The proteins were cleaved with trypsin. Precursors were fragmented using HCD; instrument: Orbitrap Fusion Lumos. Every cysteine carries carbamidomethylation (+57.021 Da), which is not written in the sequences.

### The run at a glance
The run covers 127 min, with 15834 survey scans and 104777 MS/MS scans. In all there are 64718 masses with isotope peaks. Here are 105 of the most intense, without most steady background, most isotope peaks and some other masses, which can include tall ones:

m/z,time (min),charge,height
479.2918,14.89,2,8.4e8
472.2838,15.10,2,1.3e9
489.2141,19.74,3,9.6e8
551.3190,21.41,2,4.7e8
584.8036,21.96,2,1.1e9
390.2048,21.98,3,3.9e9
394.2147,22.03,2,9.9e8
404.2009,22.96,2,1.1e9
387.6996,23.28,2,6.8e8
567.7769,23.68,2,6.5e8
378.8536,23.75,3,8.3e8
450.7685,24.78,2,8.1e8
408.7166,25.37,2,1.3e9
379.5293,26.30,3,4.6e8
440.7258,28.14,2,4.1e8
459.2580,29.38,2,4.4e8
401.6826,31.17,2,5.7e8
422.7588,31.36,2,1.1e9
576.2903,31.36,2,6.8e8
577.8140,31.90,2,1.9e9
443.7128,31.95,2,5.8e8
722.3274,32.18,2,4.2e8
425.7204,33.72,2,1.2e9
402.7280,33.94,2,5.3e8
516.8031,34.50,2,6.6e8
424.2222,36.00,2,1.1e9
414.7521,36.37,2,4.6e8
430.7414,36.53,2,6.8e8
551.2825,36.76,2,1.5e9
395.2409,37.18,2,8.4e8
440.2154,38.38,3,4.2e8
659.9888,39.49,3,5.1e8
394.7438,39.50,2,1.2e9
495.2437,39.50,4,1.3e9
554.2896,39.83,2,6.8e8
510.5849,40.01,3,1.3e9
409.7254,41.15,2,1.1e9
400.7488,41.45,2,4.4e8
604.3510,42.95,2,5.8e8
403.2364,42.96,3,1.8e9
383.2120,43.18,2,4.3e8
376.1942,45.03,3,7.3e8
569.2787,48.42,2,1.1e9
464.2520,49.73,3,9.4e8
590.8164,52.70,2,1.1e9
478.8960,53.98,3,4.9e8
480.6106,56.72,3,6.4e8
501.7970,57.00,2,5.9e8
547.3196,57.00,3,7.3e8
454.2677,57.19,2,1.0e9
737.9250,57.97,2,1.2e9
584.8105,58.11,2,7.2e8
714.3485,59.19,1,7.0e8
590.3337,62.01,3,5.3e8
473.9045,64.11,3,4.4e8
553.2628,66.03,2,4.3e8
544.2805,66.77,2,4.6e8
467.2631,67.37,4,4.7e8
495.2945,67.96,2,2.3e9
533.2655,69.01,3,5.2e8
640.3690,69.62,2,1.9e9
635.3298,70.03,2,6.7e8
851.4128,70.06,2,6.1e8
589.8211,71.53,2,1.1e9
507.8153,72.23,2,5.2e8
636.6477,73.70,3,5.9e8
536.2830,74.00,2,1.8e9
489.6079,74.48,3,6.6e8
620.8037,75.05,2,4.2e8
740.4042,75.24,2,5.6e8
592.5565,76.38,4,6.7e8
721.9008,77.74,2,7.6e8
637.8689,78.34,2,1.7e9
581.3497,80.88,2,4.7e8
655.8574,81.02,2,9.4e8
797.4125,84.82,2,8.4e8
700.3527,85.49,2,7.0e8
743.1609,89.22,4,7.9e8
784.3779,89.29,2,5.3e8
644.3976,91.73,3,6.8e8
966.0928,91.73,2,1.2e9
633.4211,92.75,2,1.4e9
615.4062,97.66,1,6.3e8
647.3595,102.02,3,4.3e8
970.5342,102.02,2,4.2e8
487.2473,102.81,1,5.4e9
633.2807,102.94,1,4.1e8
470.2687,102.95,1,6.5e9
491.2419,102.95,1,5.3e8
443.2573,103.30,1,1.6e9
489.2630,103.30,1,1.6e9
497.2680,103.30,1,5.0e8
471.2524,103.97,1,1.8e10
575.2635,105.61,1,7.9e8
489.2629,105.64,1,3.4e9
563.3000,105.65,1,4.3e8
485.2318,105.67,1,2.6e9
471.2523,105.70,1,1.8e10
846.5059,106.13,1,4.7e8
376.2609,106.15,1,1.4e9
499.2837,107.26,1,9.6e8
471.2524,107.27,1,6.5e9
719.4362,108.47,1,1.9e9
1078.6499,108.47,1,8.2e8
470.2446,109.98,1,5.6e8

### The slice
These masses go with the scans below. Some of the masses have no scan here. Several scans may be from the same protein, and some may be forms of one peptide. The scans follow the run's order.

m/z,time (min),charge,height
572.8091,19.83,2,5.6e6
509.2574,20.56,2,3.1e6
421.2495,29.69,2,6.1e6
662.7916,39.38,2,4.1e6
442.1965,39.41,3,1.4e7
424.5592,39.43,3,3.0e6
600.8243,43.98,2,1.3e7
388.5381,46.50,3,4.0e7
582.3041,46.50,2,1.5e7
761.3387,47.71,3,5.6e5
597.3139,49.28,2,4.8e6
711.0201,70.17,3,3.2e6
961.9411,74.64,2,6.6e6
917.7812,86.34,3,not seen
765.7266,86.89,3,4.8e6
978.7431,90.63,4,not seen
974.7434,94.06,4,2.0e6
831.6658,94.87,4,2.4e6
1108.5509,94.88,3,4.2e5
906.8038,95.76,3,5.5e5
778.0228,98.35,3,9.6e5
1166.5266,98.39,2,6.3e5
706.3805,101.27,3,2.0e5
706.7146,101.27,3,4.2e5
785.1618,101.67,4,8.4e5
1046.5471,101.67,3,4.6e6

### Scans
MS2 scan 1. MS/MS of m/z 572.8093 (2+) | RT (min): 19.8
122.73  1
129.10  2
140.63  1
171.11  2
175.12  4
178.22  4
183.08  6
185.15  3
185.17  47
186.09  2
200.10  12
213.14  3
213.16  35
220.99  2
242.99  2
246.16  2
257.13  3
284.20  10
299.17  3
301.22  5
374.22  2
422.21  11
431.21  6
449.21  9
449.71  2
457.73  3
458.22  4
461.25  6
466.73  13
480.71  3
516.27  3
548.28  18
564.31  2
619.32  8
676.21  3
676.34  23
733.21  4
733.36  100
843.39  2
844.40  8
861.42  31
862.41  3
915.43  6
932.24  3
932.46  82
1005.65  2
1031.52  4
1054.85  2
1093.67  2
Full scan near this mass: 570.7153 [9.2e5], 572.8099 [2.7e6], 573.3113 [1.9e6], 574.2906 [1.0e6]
Possible sequences: {"LVAQGGASSQAR": "high, 99%"}
Fragment annotation: y8 (733.36); y10 (932.46); a2 (185.17); b2 (213.16); y9 (861.42); y7 (676.34); y5 (548.28); y10²⁺ (466.73); int. AQ (200.10); y9-H2O²⁺ (422.21); b3 (284.20); y6 (619.32); y9-NH3 (844.40); y10-NH3 (915.43); y9²⁺ (431.21); y4 (461.25); y11 (1031.52); y10-NH3²⁺ (458.22); y1 (175.12); y10-H2O²⁺ (457.73); int. VAQ (299.17); y11²⁺ (516.27); int. AQG (257.13); y2 (246.16); y3 (374.22); int. QG (186.09); int. VA (171.11)

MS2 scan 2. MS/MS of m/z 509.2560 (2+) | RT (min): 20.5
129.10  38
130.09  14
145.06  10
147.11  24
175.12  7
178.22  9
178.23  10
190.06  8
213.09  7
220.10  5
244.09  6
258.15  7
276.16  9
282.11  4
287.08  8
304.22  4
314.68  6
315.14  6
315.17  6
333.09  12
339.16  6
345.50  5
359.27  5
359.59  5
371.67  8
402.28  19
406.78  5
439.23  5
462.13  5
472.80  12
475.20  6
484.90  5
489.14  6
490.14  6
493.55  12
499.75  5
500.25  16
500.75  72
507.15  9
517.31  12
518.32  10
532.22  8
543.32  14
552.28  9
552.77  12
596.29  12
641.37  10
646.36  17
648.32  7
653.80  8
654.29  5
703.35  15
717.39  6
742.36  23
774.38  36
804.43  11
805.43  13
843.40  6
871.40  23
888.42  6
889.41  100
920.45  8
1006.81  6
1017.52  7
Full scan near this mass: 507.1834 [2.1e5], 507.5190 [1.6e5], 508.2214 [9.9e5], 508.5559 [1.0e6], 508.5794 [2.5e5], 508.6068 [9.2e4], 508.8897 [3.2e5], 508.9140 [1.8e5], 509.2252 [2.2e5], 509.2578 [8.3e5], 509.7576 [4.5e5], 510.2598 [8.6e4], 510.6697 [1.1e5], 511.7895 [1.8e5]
Possible sequences: {"KDACGPLEK": "high, 99%"}
Fragment annotation: y8 (889.41); precursor-NH3²⁺ (500.75); y1-H2O (129.10); y7 (774.38); y1 (147.11); b7 (742.36); b8 (871.40); precursor-H2O²⁺ (500.25); y6 (703.35); y5 (543.32); y1-NH3 (130.09); y2 (276.16); b5 (532.22); y2-H2O (258.15); b6²⁺ (315.14); b4 (475.20); a8 (843.40)

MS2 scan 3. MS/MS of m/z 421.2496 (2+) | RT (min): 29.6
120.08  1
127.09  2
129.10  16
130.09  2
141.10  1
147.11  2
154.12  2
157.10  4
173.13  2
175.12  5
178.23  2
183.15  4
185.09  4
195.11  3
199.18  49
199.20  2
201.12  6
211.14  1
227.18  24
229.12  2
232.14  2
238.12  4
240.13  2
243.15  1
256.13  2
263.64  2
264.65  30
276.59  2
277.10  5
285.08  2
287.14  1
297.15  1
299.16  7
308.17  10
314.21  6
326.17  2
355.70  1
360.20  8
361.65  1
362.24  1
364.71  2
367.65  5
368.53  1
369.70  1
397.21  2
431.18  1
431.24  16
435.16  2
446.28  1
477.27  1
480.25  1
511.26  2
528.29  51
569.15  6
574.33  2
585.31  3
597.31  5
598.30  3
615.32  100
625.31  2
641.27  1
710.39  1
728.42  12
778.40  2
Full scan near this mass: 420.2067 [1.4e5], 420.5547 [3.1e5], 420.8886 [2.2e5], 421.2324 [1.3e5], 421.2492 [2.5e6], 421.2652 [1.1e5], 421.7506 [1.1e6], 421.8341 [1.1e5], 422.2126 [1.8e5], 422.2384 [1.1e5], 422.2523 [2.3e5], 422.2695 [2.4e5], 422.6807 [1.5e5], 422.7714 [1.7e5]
Possible sequences: {"LLSPAQGR": "high, 99%"}
Fragment annotation: y6 (615.32); y5 (528.29); a2 (199.18); y5²⁺ (264.65); b2 (227.18); y4 (431.24); y6²⁺ (308.17); y3 (360.20); y6-H2O²⁺ (299.16); int. LS (201.12); b3 (314.21); y1 (175.12); y6-H2O (597.31); int. SP-CO (157.10); int. SP (185.09); int. SPA-H2O (238.12); y6-NH3 (598.30); y5-NH3 (511.26); y2 (232.14); int. LS-CO (173.13); int. SPA (256.13); int. PAQ (297.15); y7-H2O (710.39); y7-H2O²⁺ (355.70)

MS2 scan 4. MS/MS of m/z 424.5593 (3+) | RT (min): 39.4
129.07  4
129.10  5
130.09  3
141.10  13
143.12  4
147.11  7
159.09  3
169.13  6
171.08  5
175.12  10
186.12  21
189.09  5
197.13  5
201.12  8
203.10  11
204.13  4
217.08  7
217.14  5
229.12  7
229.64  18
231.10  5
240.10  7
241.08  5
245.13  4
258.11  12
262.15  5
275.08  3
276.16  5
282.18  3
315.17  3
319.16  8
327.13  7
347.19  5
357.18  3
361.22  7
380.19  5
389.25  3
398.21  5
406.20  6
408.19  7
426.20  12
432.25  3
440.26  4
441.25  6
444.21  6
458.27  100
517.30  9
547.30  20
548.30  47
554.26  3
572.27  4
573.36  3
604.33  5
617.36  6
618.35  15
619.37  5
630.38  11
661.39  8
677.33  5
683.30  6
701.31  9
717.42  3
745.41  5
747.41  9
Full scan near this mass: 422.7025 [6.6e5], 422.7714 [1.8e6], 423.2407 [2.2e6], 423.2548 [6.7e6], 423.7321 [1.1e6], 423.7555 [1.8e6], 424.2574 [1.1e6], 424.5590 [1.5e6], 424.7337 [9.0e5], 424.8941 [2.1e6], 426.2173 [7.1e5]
Possible sequences: {"EQSVQEIPVSR": "high, 99%"}
Fragment annotation: y4 (458.27); y4²⁺ (229.64); b2 (258.11); b4-H2O (426.20); y1 (175.12); b6 (701.31); b3-H2O (327.13); b2-H2O (240.10); y3 (361.22); b6-H2O (683.30); b4 (444.21); y4-NH3 (441.25); y2 (262.15); b2-NH3 (241.08); y2-NH3 (245.13); y4-H2O (440.26); b5 (572.27); int. QSV (315.17); b5-H2O (554.26); int. VQE (357.18)

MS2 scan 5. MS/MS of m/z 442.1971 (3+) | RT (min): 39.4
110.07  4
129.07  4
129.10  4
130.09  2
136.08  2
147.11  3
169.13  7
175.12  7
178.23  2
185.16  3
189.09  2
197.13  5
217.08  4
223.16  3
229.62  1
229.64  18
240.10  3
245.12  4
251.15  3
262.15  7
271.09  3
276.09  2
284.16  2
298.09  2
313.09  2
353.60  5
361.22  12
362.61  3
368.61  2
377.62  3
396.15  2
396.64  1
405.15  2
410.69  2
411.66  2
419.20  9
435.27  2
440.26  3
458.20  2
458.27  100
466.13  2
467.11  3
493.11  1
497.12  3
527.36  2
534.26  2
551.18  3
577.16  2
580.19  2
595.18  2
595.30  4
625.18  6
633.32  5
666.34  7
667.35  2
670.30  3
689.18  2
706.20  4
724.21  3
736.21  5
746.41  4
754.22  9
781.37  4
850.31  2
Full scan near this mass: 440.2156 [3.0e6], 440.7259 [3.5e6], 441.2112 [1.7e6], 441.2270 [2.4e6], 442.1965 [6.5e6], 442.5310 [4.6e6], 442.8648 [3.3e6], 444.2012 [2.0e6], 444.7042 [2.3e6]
Compared with scan 4, the neutral mass is about 52.91 Da heavier. Shared peaks include that scan's y1, y2, y3, y4 and y4²⁺. Shifted by that mass: that scan's b4 to 497.12, b5 to 625.18, b6 to 754.22.
Possible sequences: {"EQSVQEIPVSR plus an iron(III) ion in place of three protons (+52.911 Da), site not determined": "fairly high, 90%"}
Fragment annotation: y4 (458.27); y4²⁺ (229.64); y3 (361.22); b6 (754.22); y1 (175.12); int. PV-CO (169.13); y2 (262.15); b5 (625.18); int. PV (197.13); b6-H2O (736.21); y2-NH3 (245.12); y4-H2O (440.26); b4 (497.12); int. PVS (284.16)

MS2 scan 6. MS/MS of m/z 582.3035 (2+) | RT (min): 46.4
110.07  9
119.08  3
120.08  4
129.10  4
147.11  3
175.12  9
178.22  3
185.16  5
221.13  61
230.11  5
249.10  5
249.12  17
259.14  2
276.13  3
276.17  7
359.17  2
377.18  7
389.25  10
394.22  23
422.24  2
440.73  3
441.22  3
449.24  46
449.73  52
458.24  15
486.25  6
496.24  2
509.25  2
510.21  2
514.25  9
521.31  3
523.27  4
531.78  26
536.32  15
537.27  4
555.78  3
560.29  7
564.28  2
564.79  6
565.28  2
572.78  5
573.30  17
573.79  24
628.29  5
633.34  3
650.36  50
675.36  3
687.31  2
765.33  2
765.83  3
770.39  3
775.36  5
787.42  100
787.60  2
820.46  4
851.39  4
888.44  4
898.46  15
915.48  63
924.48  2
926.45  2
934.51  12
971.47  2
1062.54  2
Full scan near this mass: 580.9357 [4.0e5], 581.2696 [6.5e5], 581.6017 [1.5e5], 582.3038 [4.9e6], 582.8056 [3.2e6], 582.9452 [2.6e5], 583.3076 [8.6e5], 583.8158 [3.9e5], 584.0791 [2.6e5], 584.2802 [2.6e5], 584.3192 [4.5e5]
Possible sequences: {"TFQHNFLTR": "high, 99%"}
Fragment annotation: y6 (787.42); y7 (915.48); a2 (221.13); y7-NH3²⁺ (449.73); y5 (650.36); y7-H2O²⁺ (449.24); y8²⁺ (531.78); precursor-NH3²⁺ (573.79); y6²⁺ (394.22); b2 (249.12); precursor-H2O²⁺ (573.30); y4 (536.32); y7²⁺ (458.24); y7-NH3 (898.46); y3 (389.25); y1 (175.12); Imm-H (110.07); b3 (377.18); y2 (276.17); b5 (628.29); b6 (775.36); b7 (888.44); Imm-F (120.08); int. FQ (276.13); y6-NH3 (770.39); y5-NH3 (633.34); b8-H2O (971.47); y2-NH3 (259.14); y8 (1062.54); b3-H2O (359.17)

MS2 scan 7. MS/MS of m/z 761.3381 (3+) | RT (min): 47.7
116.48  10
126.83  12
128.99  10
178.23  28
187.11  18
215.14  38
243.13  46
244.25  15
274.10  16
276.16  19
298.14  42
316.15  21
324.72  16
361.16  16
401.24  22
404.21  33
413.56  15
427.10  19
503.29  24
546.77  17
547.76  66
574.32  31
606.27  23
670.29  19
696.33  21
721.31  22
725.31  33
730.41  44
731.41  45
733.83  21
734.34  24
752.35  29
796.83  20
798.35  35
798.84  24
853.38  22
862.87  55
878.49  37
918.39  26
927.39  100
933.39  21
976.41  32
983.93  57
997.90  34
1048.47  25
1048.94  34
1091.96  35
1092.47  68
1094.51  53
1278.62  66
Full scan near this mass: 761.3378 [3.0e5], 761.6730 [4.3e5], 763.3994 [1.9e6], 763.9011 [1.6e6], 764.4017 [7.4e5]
Possible sequences: {"VSEIEEEQEDPYLN(+0.98)DRCR": "high, 98%"}
Fragment annotation: y14²⁺ (927.39); y17²⁺ 13C (1092.47); y8²⁺ (547.76); y15²⁺ (983.93); y13²⁺ (862.87); y8 (1094.51); int. EI (243.13); b3-H2O (298.14); int. EI-CO (215.14); y12²⁺ (798.35); y17²⁺ (1091.96); y11-NH3²⁺ (725.31); y4 (606.27); y5 (721.31); b3 (316.15); b2 (187.11); y5²⁺ (361.16)

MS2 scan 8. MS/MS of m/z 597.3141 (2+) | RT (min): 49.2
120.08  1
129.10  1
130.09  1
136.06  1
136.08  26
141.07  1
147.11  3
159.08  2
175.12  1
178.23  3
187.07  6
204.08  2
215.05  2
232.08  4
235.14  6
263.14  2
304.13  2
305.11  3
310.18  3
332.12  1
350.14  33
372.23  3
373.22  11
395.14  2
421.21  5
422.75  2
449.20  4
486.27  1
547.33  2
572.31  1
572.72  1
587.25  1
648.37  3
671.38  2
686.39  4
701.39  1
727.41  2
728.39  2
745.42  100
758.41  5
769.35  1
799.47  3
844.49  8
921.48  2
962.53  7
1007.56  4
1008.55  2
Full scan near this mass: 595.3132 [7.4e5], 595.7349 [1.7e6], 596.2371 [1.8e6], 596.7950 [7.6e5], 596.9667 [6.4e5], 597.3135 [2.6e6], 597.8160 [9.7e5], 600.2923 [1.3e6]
Possible sequences: {"GEYVPTSLTAR": "high, 98%"}
Fragment annotation: y7 (745.42); b3 (350.14); Imm-Y (136.08); y7²⁺ (373.22); y8 (844.49); b2 (187.07); int. YV-CO (235.14); a4 (421.21); y9 (1007.56); b4 (449.20); y6 (648.37); y5 (547.33); a2 (159.08); y7-H2O (727.41); y7-NH3 (728.39); int. YV (263.14); y8²⁺ (422.75); y1 (175.12); b3-H2O (332.12)

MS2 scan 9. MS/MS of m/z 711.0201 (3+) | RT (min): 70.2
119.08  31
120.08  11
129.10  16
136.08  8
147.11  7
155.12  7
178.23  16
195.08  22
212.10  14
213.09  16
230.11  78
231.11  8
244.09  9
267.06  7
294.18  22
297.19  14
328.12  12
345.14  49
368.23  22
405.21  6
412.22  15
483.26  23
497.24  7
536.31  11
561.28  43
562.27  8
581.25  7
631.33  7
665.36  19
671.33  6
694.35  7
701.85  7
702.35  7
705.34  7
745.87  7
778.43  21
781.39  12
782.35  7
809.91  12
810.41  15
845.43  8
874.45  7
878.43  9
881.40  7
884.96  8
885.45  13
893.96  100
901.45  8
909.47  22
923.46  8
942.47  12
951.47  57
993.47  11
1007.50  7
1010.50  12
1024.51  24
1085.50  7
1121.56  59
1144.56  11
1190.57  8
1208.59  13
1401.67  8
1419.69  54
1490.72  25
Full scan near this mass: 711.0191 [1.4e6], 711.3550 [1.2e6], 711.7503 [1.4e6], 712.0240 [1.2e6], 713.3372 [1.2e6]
Possible sequences: {"TQDPAKAPNSPDMLEIEFK": "high, 99%"}
Fragment annotation: y16²⁺ (893.96); b2 (230.11); y9 (1121.56); y17²⁺ (951.47); y12 (1419.69); b3 (345.14); y9²⁺ (561.28); y13 (1490.72); y8 (1024.51); int. PAKA (368.23); y7 (909.47); y2 (294.18); y6 (778.43); y5 (665.36); y1-H2O (129.10); b2-NH3 (213.09); int. DPAK (412.22); y14²⁺ 13C (810.41); int. PAK (297.19); b2-H2O (212.10); y16-NH3²⁺ (885.45); y10 (1208.59); b3-NH3 (328.12); b10 (1010.50); y14²⁺ (809.91); y17-H2O²⁺ (942.47); Imm-F (120.08); b10-NH3 (993.47); y4 (536.31); y12-H2O (1401.67); y16-H2O²⁺ (884.96); y10-H2O (1190.57); b9 (923.46); b2 13C (231.11); y15²⁺ (845.43); b7-H2O (694.35); y13²⁺ (745.87); b10-NH3²⁺ (497.24); y1 (147.11); precursor-NH3³⁺ (705.34); b8²⁺ (405.21)

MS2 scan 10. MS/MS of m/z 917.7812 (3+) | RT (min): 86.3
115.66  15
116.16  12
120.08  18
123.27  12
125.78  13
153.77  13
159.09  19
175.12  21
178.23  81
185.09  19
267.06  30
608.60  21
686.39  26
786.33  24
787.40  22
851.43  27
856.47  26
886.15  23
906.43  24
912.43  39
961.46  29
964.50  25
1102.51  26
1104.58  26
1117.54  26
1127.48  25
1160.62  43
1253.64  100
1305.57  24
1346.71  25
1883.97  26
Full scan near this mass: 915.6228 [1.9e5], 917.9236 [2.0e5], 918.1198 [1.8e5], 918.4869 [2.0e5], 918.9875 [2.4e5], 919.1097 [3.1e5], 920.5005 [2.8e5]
Possible sequences: {"SPLSDTLHLPVWVDNDGNCAALAER via the M+1 peak": "fairly high, 90%"}
Fragment annotation: b11 (1160.62); y9 (961.46); b8 (851.43); y20-NH3²⁺ (1117.54); b12 (1346.71); b9 (964.50); y12 (1305.57); y1 (175.12); Imm-W (159.09); b2 (185.09)

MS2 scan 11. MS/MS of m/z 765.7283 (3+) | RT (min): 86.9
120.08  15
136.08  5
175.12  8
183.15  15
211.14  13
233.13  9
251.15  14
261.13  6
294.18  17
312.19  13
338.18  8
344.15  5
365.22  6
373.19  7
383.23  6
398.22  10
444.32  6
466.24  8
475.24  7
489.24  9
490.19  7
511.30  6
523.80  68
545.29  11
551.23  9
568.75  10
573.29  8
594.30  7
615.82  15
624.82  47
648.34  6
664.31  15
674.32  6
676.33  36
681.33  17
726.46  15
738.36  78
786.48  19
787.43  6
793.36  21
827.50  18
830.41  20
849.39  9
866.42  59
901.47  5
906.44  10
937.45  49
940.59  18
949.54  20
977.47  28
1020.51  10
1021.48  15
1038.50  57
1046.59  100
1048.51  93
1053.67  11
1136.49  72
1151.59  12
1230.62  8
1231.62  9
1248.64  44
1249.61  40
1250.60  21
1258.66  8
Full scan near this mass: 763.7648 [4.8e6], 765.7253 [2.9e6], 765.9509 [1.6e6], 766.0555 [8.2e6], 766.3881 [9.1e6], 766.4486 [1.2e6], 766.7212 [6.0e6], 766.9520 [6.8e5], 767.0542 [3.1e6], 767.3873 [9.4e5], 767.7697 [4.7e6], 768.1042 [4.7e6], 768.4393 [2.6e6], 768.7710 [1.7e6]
Possible sequences: {"YSHYIEIDDIPYNDIALLK": "high, 99%"}
Fragment annotation: y9 (1046.59); b9 (1136.49); y9²⁺ (523.80); b6 (793.36); y8 (949.54); y7 (786.48); b5 (664.31); b7 (906.44); b9²⁺ (568.75); b4 (551.23); int. PYNDIA (674.32); y4 (444.32); Imm-Y (136.08); int. IDD (344.15)
Likely also present: LHFFMPGFAPLTAQGSQQYR (3+), giving y1 (175.12); b2 (251.15); y2 (338.18); b3 (398.22); y3 (466.24); b4 (545.29); y4 (594.30); b5 (676.33); y5 (681.33); y6 (738.36); b7 (830.41); y7 (866.42); y8 (937.45); b8 (977.47); y9 (1038.50); b9 (1048.51); y10 (1151.59); y11 (1248.64); b11 (1258.66)

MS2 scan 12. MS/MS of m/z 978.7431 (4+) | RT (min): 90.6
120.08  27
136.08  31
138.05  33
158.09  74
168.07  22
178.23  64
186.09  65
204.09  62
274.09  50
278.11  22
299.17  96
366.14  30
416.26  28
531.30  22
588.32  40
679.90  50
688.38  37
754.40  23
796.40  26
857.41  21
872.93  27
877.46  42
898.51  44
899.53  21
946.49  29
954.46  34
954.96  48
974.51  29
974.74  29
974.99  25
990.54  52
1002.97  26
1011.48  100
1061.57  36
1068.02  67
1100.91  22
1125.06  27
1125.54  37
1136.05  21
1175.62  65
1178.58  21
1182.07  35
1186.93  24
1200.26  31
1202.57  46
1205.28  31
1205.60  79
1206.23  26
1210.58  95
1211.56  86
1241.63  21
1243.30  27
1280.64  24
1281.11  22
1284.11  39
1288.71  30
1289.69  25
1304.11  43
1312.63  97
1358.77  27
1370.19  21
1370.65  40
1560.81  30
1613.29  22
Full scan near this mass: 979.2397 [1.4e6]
Possible sequences: {"NAIGGKFPLYNLGFGNNLNYNFLENM(+15.99)ALENHGLAR": "high, 99%"}
Fragment annotation: y17²⁺ (1011.48); y23²⁺ (1312.63); b3 (299.17); y21²⁺ (1210.58); a2 (158.09); y18²⁺ (1068.02); b2 (186.09); b11 (1175.62); y16²⁺ 13C (954.96); b9 (898.51); y23-NH3²⁺ (1304.11); y12 (1370.65); b11²⁺ (588.32); y22²⁺ (1284.11); b7 (688.38); b10 (1061.57); y20²⁺ (1182.07); y16²⁺ (954.46); y32³⁺ (1205.28); Imm-Y (136.08); b12 (1288.71); y4 (416.26); y15²⁺ (872.93); y19²⁺ (1125.06); Imm-F (120.08); y17-NH3²⁺ (1002.97); y7 (796.40); int. YN (278.11); b10²⁺ (531.30); y11 (1241.63); y21-CH4SO²⁺ (1178.58)

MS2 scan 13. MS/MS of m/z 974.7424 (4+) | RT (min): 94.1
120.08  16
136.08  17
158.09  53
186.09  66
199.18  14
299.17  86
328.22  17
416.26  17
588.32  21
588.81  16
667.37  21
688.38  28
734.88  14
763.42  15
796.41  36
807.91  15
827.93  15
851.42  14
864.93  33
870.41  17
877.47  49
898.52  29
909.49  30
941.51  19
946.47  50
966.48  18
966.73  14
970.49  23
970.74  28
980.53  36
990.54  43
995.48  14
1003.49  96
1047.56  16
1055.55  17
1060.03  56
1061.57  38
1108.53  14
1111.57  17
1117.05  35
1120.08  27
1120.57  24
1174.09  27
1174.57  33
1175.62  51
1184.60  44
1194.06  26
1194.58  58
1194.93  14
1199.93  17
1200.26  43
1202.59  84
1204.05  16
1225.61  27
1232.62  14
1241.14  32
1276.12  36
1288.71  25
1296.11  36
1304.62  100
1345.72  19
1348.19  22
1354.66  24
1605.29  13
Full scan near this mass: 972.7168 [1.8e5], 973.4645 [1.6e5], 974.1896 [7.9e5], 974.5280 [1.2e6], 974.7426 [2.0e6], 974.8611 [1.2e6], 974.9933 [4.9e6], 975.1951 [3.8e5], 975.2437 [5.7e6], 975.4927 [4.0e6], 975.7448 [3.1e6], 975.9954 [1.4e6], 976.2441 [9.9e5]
Relative to scan 12, the neutral mass is about 16.00 Da lighter. Shared peaks include scan 12's b7, b9, b10, b11, b11²⁺, b12, y4 and y7. Shifted by that mass, divided by the ion's charge: scan 12's y11 to 1225.61, y12 to 1354.66, y15²⁺ to 864.93, y16²⁺ to 946.47, y17²⁺ to 1003.49.
Possible sequences: {"NAIGGKFPLYNLGFGNNLNYNFLENMALENHGLAR": "high, 99%"}
Fragment annotation: y23²⁺ (1304.62); y17²⁺ (1003.49); b3 (299.17); y21²⁺ (1202.59); b2 (186.09); y18²⁺ (1060.03); a2 (158.09); b11 (1175.62); y16²⁺ (946.47); y32³⁺ 13C (1200.26); b10 (1061.57); y9 (980.53); y23-NH3²⁺ (1296.11); y22²⁺ (1276.12); y7 (796.41); y19²⁺ (1117.05); y15²⁺ (864.93); y8 (909.49); b9 (898.52); precursor-NH3⁴⁺ 13C (970.74); b7 (688.38); y11 (1225.61); y21-NH3²⁺ (1194.06); b12 (1288.71); y12 (1354.66); precursor-NH3⁴⁺ (970.49); y6 (667.37); b11²⁺ (588.32); b13 (1345.72); y32³⁺ (1199.93); y10 (1111.57); y4 (416.26); Imm-Y (136.08); Imm-F (120.08); y14²⁺ (807.91); y19-NH3²⁺ (1108.53)

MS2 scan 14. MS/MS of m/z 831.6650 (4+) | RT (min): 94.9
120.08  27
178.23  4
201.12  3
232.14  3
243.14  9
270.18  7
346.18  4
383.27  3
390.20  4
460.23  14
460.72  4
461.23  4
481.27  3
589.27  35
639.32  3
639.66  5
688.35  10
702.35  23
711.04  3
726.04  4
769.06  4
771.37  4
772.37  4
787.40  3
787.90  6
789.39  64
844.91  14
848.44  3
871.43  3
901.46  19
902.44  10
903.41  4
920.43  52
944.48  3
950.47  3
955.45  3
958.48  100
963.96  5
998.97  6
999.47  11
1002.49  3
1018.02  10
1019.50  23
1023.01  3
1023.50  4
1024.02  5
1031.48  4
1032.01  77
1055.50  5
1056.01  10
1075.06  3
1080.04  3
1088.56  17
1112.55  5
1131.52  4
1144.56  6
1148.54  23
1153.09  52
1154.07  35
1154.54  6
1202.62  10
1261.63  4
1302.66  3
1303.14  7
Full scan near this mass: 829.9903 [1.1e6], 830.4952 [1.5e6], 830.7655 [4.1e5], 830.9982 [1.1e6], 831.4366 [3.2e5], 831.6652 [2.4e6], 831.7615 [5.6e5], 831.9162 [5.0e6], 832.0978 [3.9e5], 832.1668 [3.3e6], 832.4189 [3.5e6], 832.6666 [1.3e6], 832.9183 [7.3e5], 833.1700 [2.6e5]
Possible sequences: {"GRFPLYNLGFGHDVDLNFLEVMSLENNGR": "high, 99%"}
Fragment annotation: b17²⁺ (958.48); b18²⁺ (1032.01); y7 (789.39); y8 (920.43); b20²⁺ (1153.09); y5 (589.27); Imm-F (120.08); y6 (702.35); y9 (1019.50); y10 (1148.54); b16²⁺ (901.46); b19²⁺ (1088.56); b15²⁺ (844.91); y4 (460.23); b21²⁺ (1202.62); b18³⁺ (688.35); int. LE (243.14); b23-NH3²⁺ (1303.14); b14²⁺ 13C (787.90); b20-NH3²⁺ (1144.56); b17³⁺ 13C (639.66); b19³⁺ (726.04); y8-NH3 (903.41); y7-H2O (771.37); b18-NH3²⁺ (1023.50); y7-NH3 (772.37); y11 (1261.63); y3 (346.18); int. FLE (390.20); y10-NH3 (1131.52); b20³⁺ (769.06); y8²⁺ (460.72); b19-NH3²⁺ (1080.04); b18-H2O²⁺ (1023.01); b17³⁺ (639.32); b14²⁺ (787.40); b7 (848.44); int. SL (201.12); y2 (232.14); b8²⁺ (481.27)

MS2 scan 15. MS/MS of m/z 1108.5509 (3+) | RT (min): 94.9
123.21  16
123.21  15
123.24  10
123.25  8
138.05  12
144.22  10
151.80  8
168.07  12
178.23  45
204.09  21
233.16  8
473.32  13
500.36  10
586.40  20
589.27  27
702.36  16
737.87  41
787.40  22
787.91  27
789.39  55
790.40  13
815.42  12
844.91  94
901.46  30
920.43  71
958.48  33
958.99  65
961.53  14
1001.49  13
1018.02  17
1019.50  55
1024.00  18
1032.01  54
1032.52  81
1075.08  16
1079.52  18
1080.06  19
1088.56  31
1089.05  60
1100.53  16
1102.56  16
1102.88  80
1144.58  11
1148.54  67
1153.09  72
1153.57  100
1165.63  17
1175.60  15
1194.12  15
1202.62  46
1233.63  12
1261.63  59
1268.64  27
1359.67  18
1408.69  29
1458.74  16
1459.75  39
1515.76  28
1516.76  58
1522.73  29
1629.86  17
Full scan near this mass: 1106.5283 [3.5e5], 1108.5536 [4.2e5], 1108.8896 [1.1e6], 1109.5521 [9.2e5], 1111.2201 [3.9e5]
Same neutral mass as scan 14, in a different charge state and at about the same time. Recurring here: scan 14's b21²⁺, y5, y6, y7, y8, y9, y10 and y11.
Possible sequences: {"GRFPLYNLGFGHDVDLNFLEVMSLENNGR": "high, 99%"}
Fragment annotation: y20²⁺ (1153.57); b15²⁺ (844.91); b18²⁺ 13C (1032.52); precursor-NH3³⁺ (1102.88); b20²⁺ (1153.09); y8 (920.43); y10 (1148.54); b17²⁺ 13C (958.99); b19²⁺ 13C (1089.05); y11 (1261.63); y7 (789.39); y9 (1019.50); b18²⁺ (1032.01); b21²⁺ (1202.62); b13²⁺ (737.87); b17²⁺ (958.48); b19²⁺ (1088.56); b16²⁺ (901.46); y12 (1408.69); y13 (1522.73); y5 (589.27); b14²⁺ 13C (787.91); b14²⁺ (787.40); b19-NH3²⁺ (1080.06); b24-NH3²⁺ (1359.67); b10 (1165.63); precursor-H2O³⁺ (1102.56); y6 (702.36); b21-NH3²⁺ (1194.12); b8 (961.53); y9-H2O (1001.49); b20-NH3²⁺ (1144.58)

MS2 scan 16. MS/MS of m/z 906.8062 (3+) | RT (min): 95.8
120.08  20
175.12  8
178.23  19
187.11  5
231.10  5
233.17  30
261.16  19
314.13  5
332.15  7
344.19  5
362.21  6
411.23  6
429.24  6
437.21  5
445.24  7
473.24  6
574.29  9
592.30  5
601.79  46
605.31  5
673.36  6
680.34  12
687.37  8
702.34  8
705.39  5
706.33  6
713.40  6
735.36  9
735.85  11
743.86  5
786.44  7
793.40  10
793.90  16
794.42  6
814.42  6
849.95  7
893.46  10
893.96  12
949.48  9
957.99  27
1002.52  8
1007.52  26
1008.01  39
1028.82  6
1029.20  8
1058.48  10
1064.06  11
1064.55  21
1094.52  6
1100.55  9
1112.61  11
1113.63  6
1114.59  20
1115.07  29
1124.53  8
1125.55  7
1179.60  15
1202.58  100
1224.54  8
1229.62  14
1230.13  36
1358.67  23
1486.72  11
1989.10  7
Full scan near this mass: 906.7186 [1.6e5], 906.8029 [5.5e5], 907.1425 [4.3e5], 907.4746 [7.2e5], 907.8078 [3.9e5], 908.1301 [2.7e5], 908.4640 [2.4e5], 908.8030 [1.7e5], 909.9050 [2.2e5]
Possible sequences: {"LFTETLVESLVQGVPFQQHQFDR": "high, 99%"}
Fragment annotation: y9 (1202.58); y9²⁺ (601.79); y17²⁺ 13C (1008.01); y21²⁺ 13C (1230.13); a2 (233.17); y16²⁺ (957.99); y17²⁺ (1007.52); y11 (1358.67); y19²⁺ (1114.59); Imm-F (120.08); b2 (261.16); y13²⁺ 13C (793.90); y21²⁺ (1229.62); y15²⁺ 13C (893.96); y12 (1486.72); y18²⁺ (1064.06); y15²⁺ (893.46); y13²⁺ (793.40); b5-H2O (574.29); y12-NH3²⁺ (735.36); y16-NH3²⁺ (949.48); b6-H2O (687.37); y1 (175.12); y5 (702.34); b9-H2O (1002.52); int. TET (332.15); y14²⁺ (849.95); b7-H2O (786.44); b4-H2O (473.24); int. LVES (429.24); b3 (362.21); b3-H2O (344.19); b5 (592.30); y3 (437.21); y12²⁺ (743.86); int. TE (231.10); b6 (705.39); int. TET-H2O (314.13)

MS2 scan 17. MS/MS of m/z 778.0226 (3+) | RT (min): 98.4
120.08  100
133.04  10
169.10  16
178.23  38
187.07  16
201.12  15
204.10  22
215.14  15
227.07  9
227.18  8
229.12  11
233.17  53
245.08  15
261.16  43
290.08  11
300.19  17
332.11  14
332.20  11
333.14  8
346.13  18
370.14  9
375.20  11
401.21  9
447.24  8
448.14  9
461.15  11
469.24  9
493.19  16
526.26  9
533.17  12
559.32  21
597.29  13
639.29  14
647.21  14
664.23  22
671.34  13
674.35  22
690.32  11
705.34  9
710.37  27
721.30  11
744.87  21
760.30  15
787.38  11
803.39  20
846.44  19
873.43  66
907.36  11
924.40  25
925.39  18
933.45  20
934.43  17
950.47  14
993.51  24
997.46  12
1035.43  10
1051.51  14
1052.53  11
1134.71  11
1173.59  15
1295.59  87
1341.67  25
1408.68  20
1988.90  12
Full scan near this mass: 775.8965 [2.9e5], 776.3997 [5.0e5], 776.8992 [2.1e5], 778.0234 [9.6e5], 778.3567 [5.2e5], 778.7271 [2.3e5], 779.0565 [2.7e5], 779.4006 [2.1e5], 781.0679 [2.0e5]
Possible sequences: {"FLANLDEFTEDIFLNGCENA": "high, 99%"}
Fragment annotation: Imm-F (120.08); b11 (1295.59); a2 (233.17); b2 (261.16); y8 (924.40); y2 (204.10); b6 (674.35); y6 (664.23); b5 (559.32); b7 (803.39); b12 (1408.68); b8-NH3 (933.45); int. TED (346.13); y2-NH3 (187.07); int. LD-CO (201.12); y7-NH3 (760.30); int. DE (245.08); b8 (950.47); b9 (1051.51); int. NGC (332.11); y6-NH3 (647.21); y5-NH3 (533.17); b3 (332.20); int. NGCE (461.15); int. FLN (375.20); y8-NH3 (907.36); int. CE (290.08); int. LD (229.12); Imm-C(cam) (133.04); int. DE-H2O (227.07); y3 (333.14)

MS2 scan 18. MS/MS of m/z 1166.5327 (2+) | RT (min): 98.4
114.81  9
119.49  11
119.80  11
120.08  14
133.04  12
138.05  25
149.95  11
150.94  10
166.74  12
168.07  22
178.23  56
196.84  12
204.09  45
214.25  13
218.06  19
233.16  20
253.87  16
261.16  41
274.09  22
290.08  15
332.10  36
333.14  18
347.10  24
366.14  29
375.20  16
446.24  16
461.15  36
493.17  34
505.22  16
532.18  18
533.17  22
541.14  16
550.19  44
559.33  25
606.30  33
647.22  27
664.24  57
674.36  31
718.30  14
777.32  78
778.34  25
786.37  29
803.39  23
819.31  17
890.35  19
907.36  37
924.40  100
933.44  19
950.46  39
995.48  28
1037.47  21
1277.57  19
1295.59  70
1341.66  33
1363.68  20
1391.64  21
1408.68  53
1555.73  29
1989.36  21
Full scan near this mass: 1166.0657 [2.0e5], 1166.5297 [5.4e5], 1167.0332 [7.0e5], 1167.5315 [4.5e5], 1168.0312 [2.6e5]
The same neutral mass as scan 17, at another charge and at about the same time. The peaks in common include scan 17's b6, b7, b8, b11, b12, y3, y6 and y8.
Possible sequences: {"FLANLDEFTEDIFLNGCENA": "high, 99%"}
Fragment annotation: y8 (924.40); y7 (777.32); b11 (1295.59); y6 (664.24); b12 (1408.68); y5 (550.19); b2 (261.16); b8 (950.46); y8-NH3 (907.36); int. NGCE (461.15); int. NGC (332.10); y4 (493.17); b6 (674.36); b7-NH3 (786.37); b13 (1555.73); y6-NH3 (647.22); b5 (559.33); int. GCE (347.10); b7 (803.39); y5-NH3 (533.17); y9 (1037.47); b12-NH3 (1391.64); a2 (233.16); int. GC (218.06); b11-H2O (1277.57); b8-NH3 (933.44); y5-H2O (532.18); y3 (333.14); b4 (446.24); int. FLN (375.20); int. CE (290.08); Imm-F (120.08); Imm-C(cam) (133.04)

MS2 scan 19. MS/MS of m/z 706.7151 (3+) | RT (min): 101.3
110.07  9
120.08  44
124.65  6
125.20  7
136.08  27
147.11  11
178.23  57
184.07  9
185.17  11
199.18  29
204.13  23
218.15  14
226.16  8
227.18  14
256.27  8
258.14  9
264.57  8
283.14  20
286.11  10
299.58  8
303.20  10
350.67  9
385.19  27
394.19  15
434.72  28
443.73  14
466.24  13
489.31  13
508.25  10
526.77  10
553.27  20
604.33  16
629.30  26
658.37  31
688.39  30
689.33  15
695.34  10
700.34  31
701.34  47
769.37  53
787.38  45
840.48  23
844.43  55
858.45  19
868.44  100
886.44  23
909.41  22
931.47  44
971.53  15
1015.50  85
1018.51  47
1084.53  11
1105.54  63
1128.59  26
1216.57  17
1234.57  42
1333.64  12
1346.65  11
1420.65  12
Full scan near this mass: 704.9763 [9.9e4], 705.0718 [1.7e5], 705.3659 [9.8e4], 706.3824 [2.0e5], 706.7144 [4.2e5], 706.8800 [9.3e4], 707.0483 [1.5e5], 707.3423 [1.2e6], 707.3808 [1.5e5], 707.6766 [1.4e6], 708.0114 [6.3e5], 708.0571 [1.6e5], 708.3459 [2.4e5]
Possible sequences: {"ILSSSGILSMLFYTDSAIAK via the M+1 peak": "high, 99%"}
Fragment annotation: y8 (868.44); y9 (1015.50); Imm-F (120.08); b7 (658.37); a2 (199.18); y8²⁺ (434.72); Imm-Y (136.08); y10 (1128.59); b9-H2O (840.48); y6 (604.33); b10-H2O (971.53); y2 (218.15); b2 (227.18); y5 (489.31); y12 (1346.65); y1 (147.11); int. SGI (258.14)

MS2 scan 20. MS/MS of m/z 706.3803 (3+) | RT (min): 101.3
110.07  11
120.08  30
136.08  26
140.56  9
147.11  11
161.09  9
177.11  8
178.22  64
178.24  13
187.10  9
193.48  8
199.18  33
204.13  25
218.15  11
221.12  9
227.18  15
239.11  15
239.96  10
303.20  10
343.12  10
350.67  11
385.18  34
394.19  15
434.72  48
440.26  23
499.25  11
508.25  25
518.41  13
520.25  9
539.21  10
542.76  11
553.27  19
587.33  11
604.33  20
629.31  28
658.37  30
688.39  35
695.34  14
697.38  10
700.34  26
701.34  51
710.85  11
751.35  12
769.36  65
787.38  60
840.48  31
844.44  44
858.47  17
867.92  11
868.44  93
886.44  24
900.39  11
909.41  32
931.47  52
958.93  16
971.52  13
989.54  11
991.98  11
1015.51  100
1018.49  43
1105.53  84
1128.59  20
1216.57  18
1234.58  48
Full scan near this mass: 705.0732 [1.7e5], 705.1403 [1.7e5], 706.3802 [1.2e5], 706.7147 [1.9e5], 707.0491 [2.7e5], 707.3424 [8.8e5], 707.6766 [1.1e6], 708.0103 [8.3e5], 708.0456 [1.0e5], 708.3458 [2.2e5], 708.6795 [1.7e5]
Possible sequences: {"ILSSSGILSMLFYTDSAIAK": "fairly high, 90%"}
Fragment annotation: y9 (1015.51); y8 (868.44); y8²⁺ (434.72); a2 (199.18); b9-H2O (840.48); b7 (658.37); Imm-F (120.08); Imm-Y (136.08); y9²⁺ (508.25); y6 (604.33); y10 (1128.59); b2 (227.18); b10-H2O (971.52); y2 (218.15); y9-H2O²⁺ (499.25); b10 (989.54); y1 (147.11)

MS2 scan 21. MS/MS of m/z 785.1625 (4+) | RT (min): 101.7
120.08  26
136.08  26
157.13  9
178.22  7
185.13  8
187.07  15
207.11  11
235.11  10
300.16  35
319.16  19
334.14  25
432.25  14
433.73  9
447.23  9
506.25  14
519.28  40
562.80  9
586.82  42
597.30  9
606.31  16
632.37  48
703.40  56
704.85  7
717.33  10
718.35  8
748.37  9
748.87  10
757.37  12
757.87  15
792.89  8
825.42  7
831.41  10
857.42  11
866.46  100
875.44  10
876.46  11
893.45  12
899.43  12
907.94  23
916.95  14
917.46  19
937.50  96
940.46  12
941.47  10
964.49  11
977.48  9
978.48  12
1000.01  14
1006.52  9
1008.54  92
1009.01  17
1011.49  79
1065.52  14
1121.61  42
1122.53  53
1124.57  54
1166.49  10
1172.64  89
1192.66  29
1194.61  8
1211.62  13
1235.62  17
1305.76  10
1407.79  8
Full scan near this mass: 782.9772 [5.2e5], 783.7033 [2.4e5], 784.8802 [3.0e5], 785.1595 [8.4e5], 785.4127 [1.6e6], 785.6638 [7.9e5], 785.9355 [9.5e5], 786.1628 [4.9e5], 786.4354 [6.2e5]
Possible sequences: {"ADIFLHENALSSQSAFTLAIAAYALSLGDK": "high, 99%"}
Fragment annotation: y8 (866.46); y9 (937.50); y10 (1008.54); b9 (1011.49); y7 (703.40); b10 (1124.57); y6 (632.37); y11 (1121.61); y5 (519.28); b3 (300.16); y12 (1192.66); Imm-Y (136.08); Imm-F (120.08); b17-H2O²⁺ (907.94); y3 (319.16); b19²⁺ (1009.01); b11²⁺ (606.31); b2 (187.07); b14²⁺ 13C (757.87); b17²⁺ (916.95); y4 (432.25); b9²⁺ (506.25); b19-H2O²⁺ (1000.01); b11 (1211.62); b8 (940.46); b14²⁺ (757.37); b18-H2O²⁺ (964.49); b16-H2O²⁺ (857.42); int. AY-CO (207.11); y13 (1305.76); b14-NH3²⁺ (748.87); int. AY (235.11); int. AL-CO (157.13); b14-H2O²⁺ (748.37); y8²⁺ (433.73); b4 (447.23); b10²⁺ (562.80); b11-H2O²⁺ (597.30); int. AL (185.13); b15²⁺ (792.89); b13-H2O²⁺ (704.85)

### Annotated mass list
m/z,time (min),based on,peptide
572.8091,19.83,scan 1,LVAQGGASSQAR
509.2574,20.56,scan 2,KDACGPLEK
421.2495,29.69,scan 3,LLSPAQGR
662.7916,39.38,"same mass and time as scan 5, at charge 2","EQSVQEIPVSR, carrying an iron(III) ion in place of three protons (+52.911 Da) at an undetermined site"
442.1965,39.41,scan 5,EQSVQEIPVSR + an iron(III) ion in place of three protons (+52.911 Da) (site open)
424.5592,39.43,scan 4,EQSVQEIPVSR
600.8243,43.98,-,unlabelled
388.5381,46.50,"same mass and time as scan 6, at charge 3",TFQHNFLTR
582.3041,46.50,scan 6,TFQHNFLTR
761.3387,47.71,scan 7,VSEIEEEQEDPYLN(+0.98)DRCR
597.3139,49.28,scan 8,GEYVPTSLTAR
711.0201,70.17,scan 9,TQDPAKAPNSPDMLEIEFK
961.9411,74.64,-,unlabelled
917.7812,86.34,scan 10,SPLSDTLHLPVWVDNDGNCAALAER via the M+1 peak
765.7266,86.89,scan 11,YSHYIEIDDIPYNDIALLK
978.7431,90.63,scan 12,NAIGGKFPLYNLGFGNNLNYNFLENM(+15.99)ALENHGLAR
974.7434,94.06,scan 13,NAIGGKFPLYNLGFGNNLNYNFLENMALENHGLAR
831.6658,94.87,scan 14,GRFPLYNLGFGHDVDLNFLEVMSLENNGR
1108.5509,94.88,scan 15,GRFPLYNLGFGHDVDLNFLEVMSLENNGR
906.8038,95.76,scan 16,LFTETLVESLVQGVPFQQHQFDR
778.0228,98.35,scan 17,FLANLDEFTEDIFLNGCENA
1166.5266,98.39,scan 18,FLANLDEFTEDIFLNGCENA
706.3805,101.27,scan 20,ILSSSGILSMLFYTDSAIAK
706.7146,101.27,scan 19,ILSSSGILSMLFYTDSAIAK via the M+1 peak
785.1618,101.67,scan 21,ADIFLHENALSSQSAFTLAIAAYALSLGDK
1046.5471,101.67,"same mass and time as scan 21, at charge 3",ADIFLHENALSSQSAFTLAIAAYALSLGDK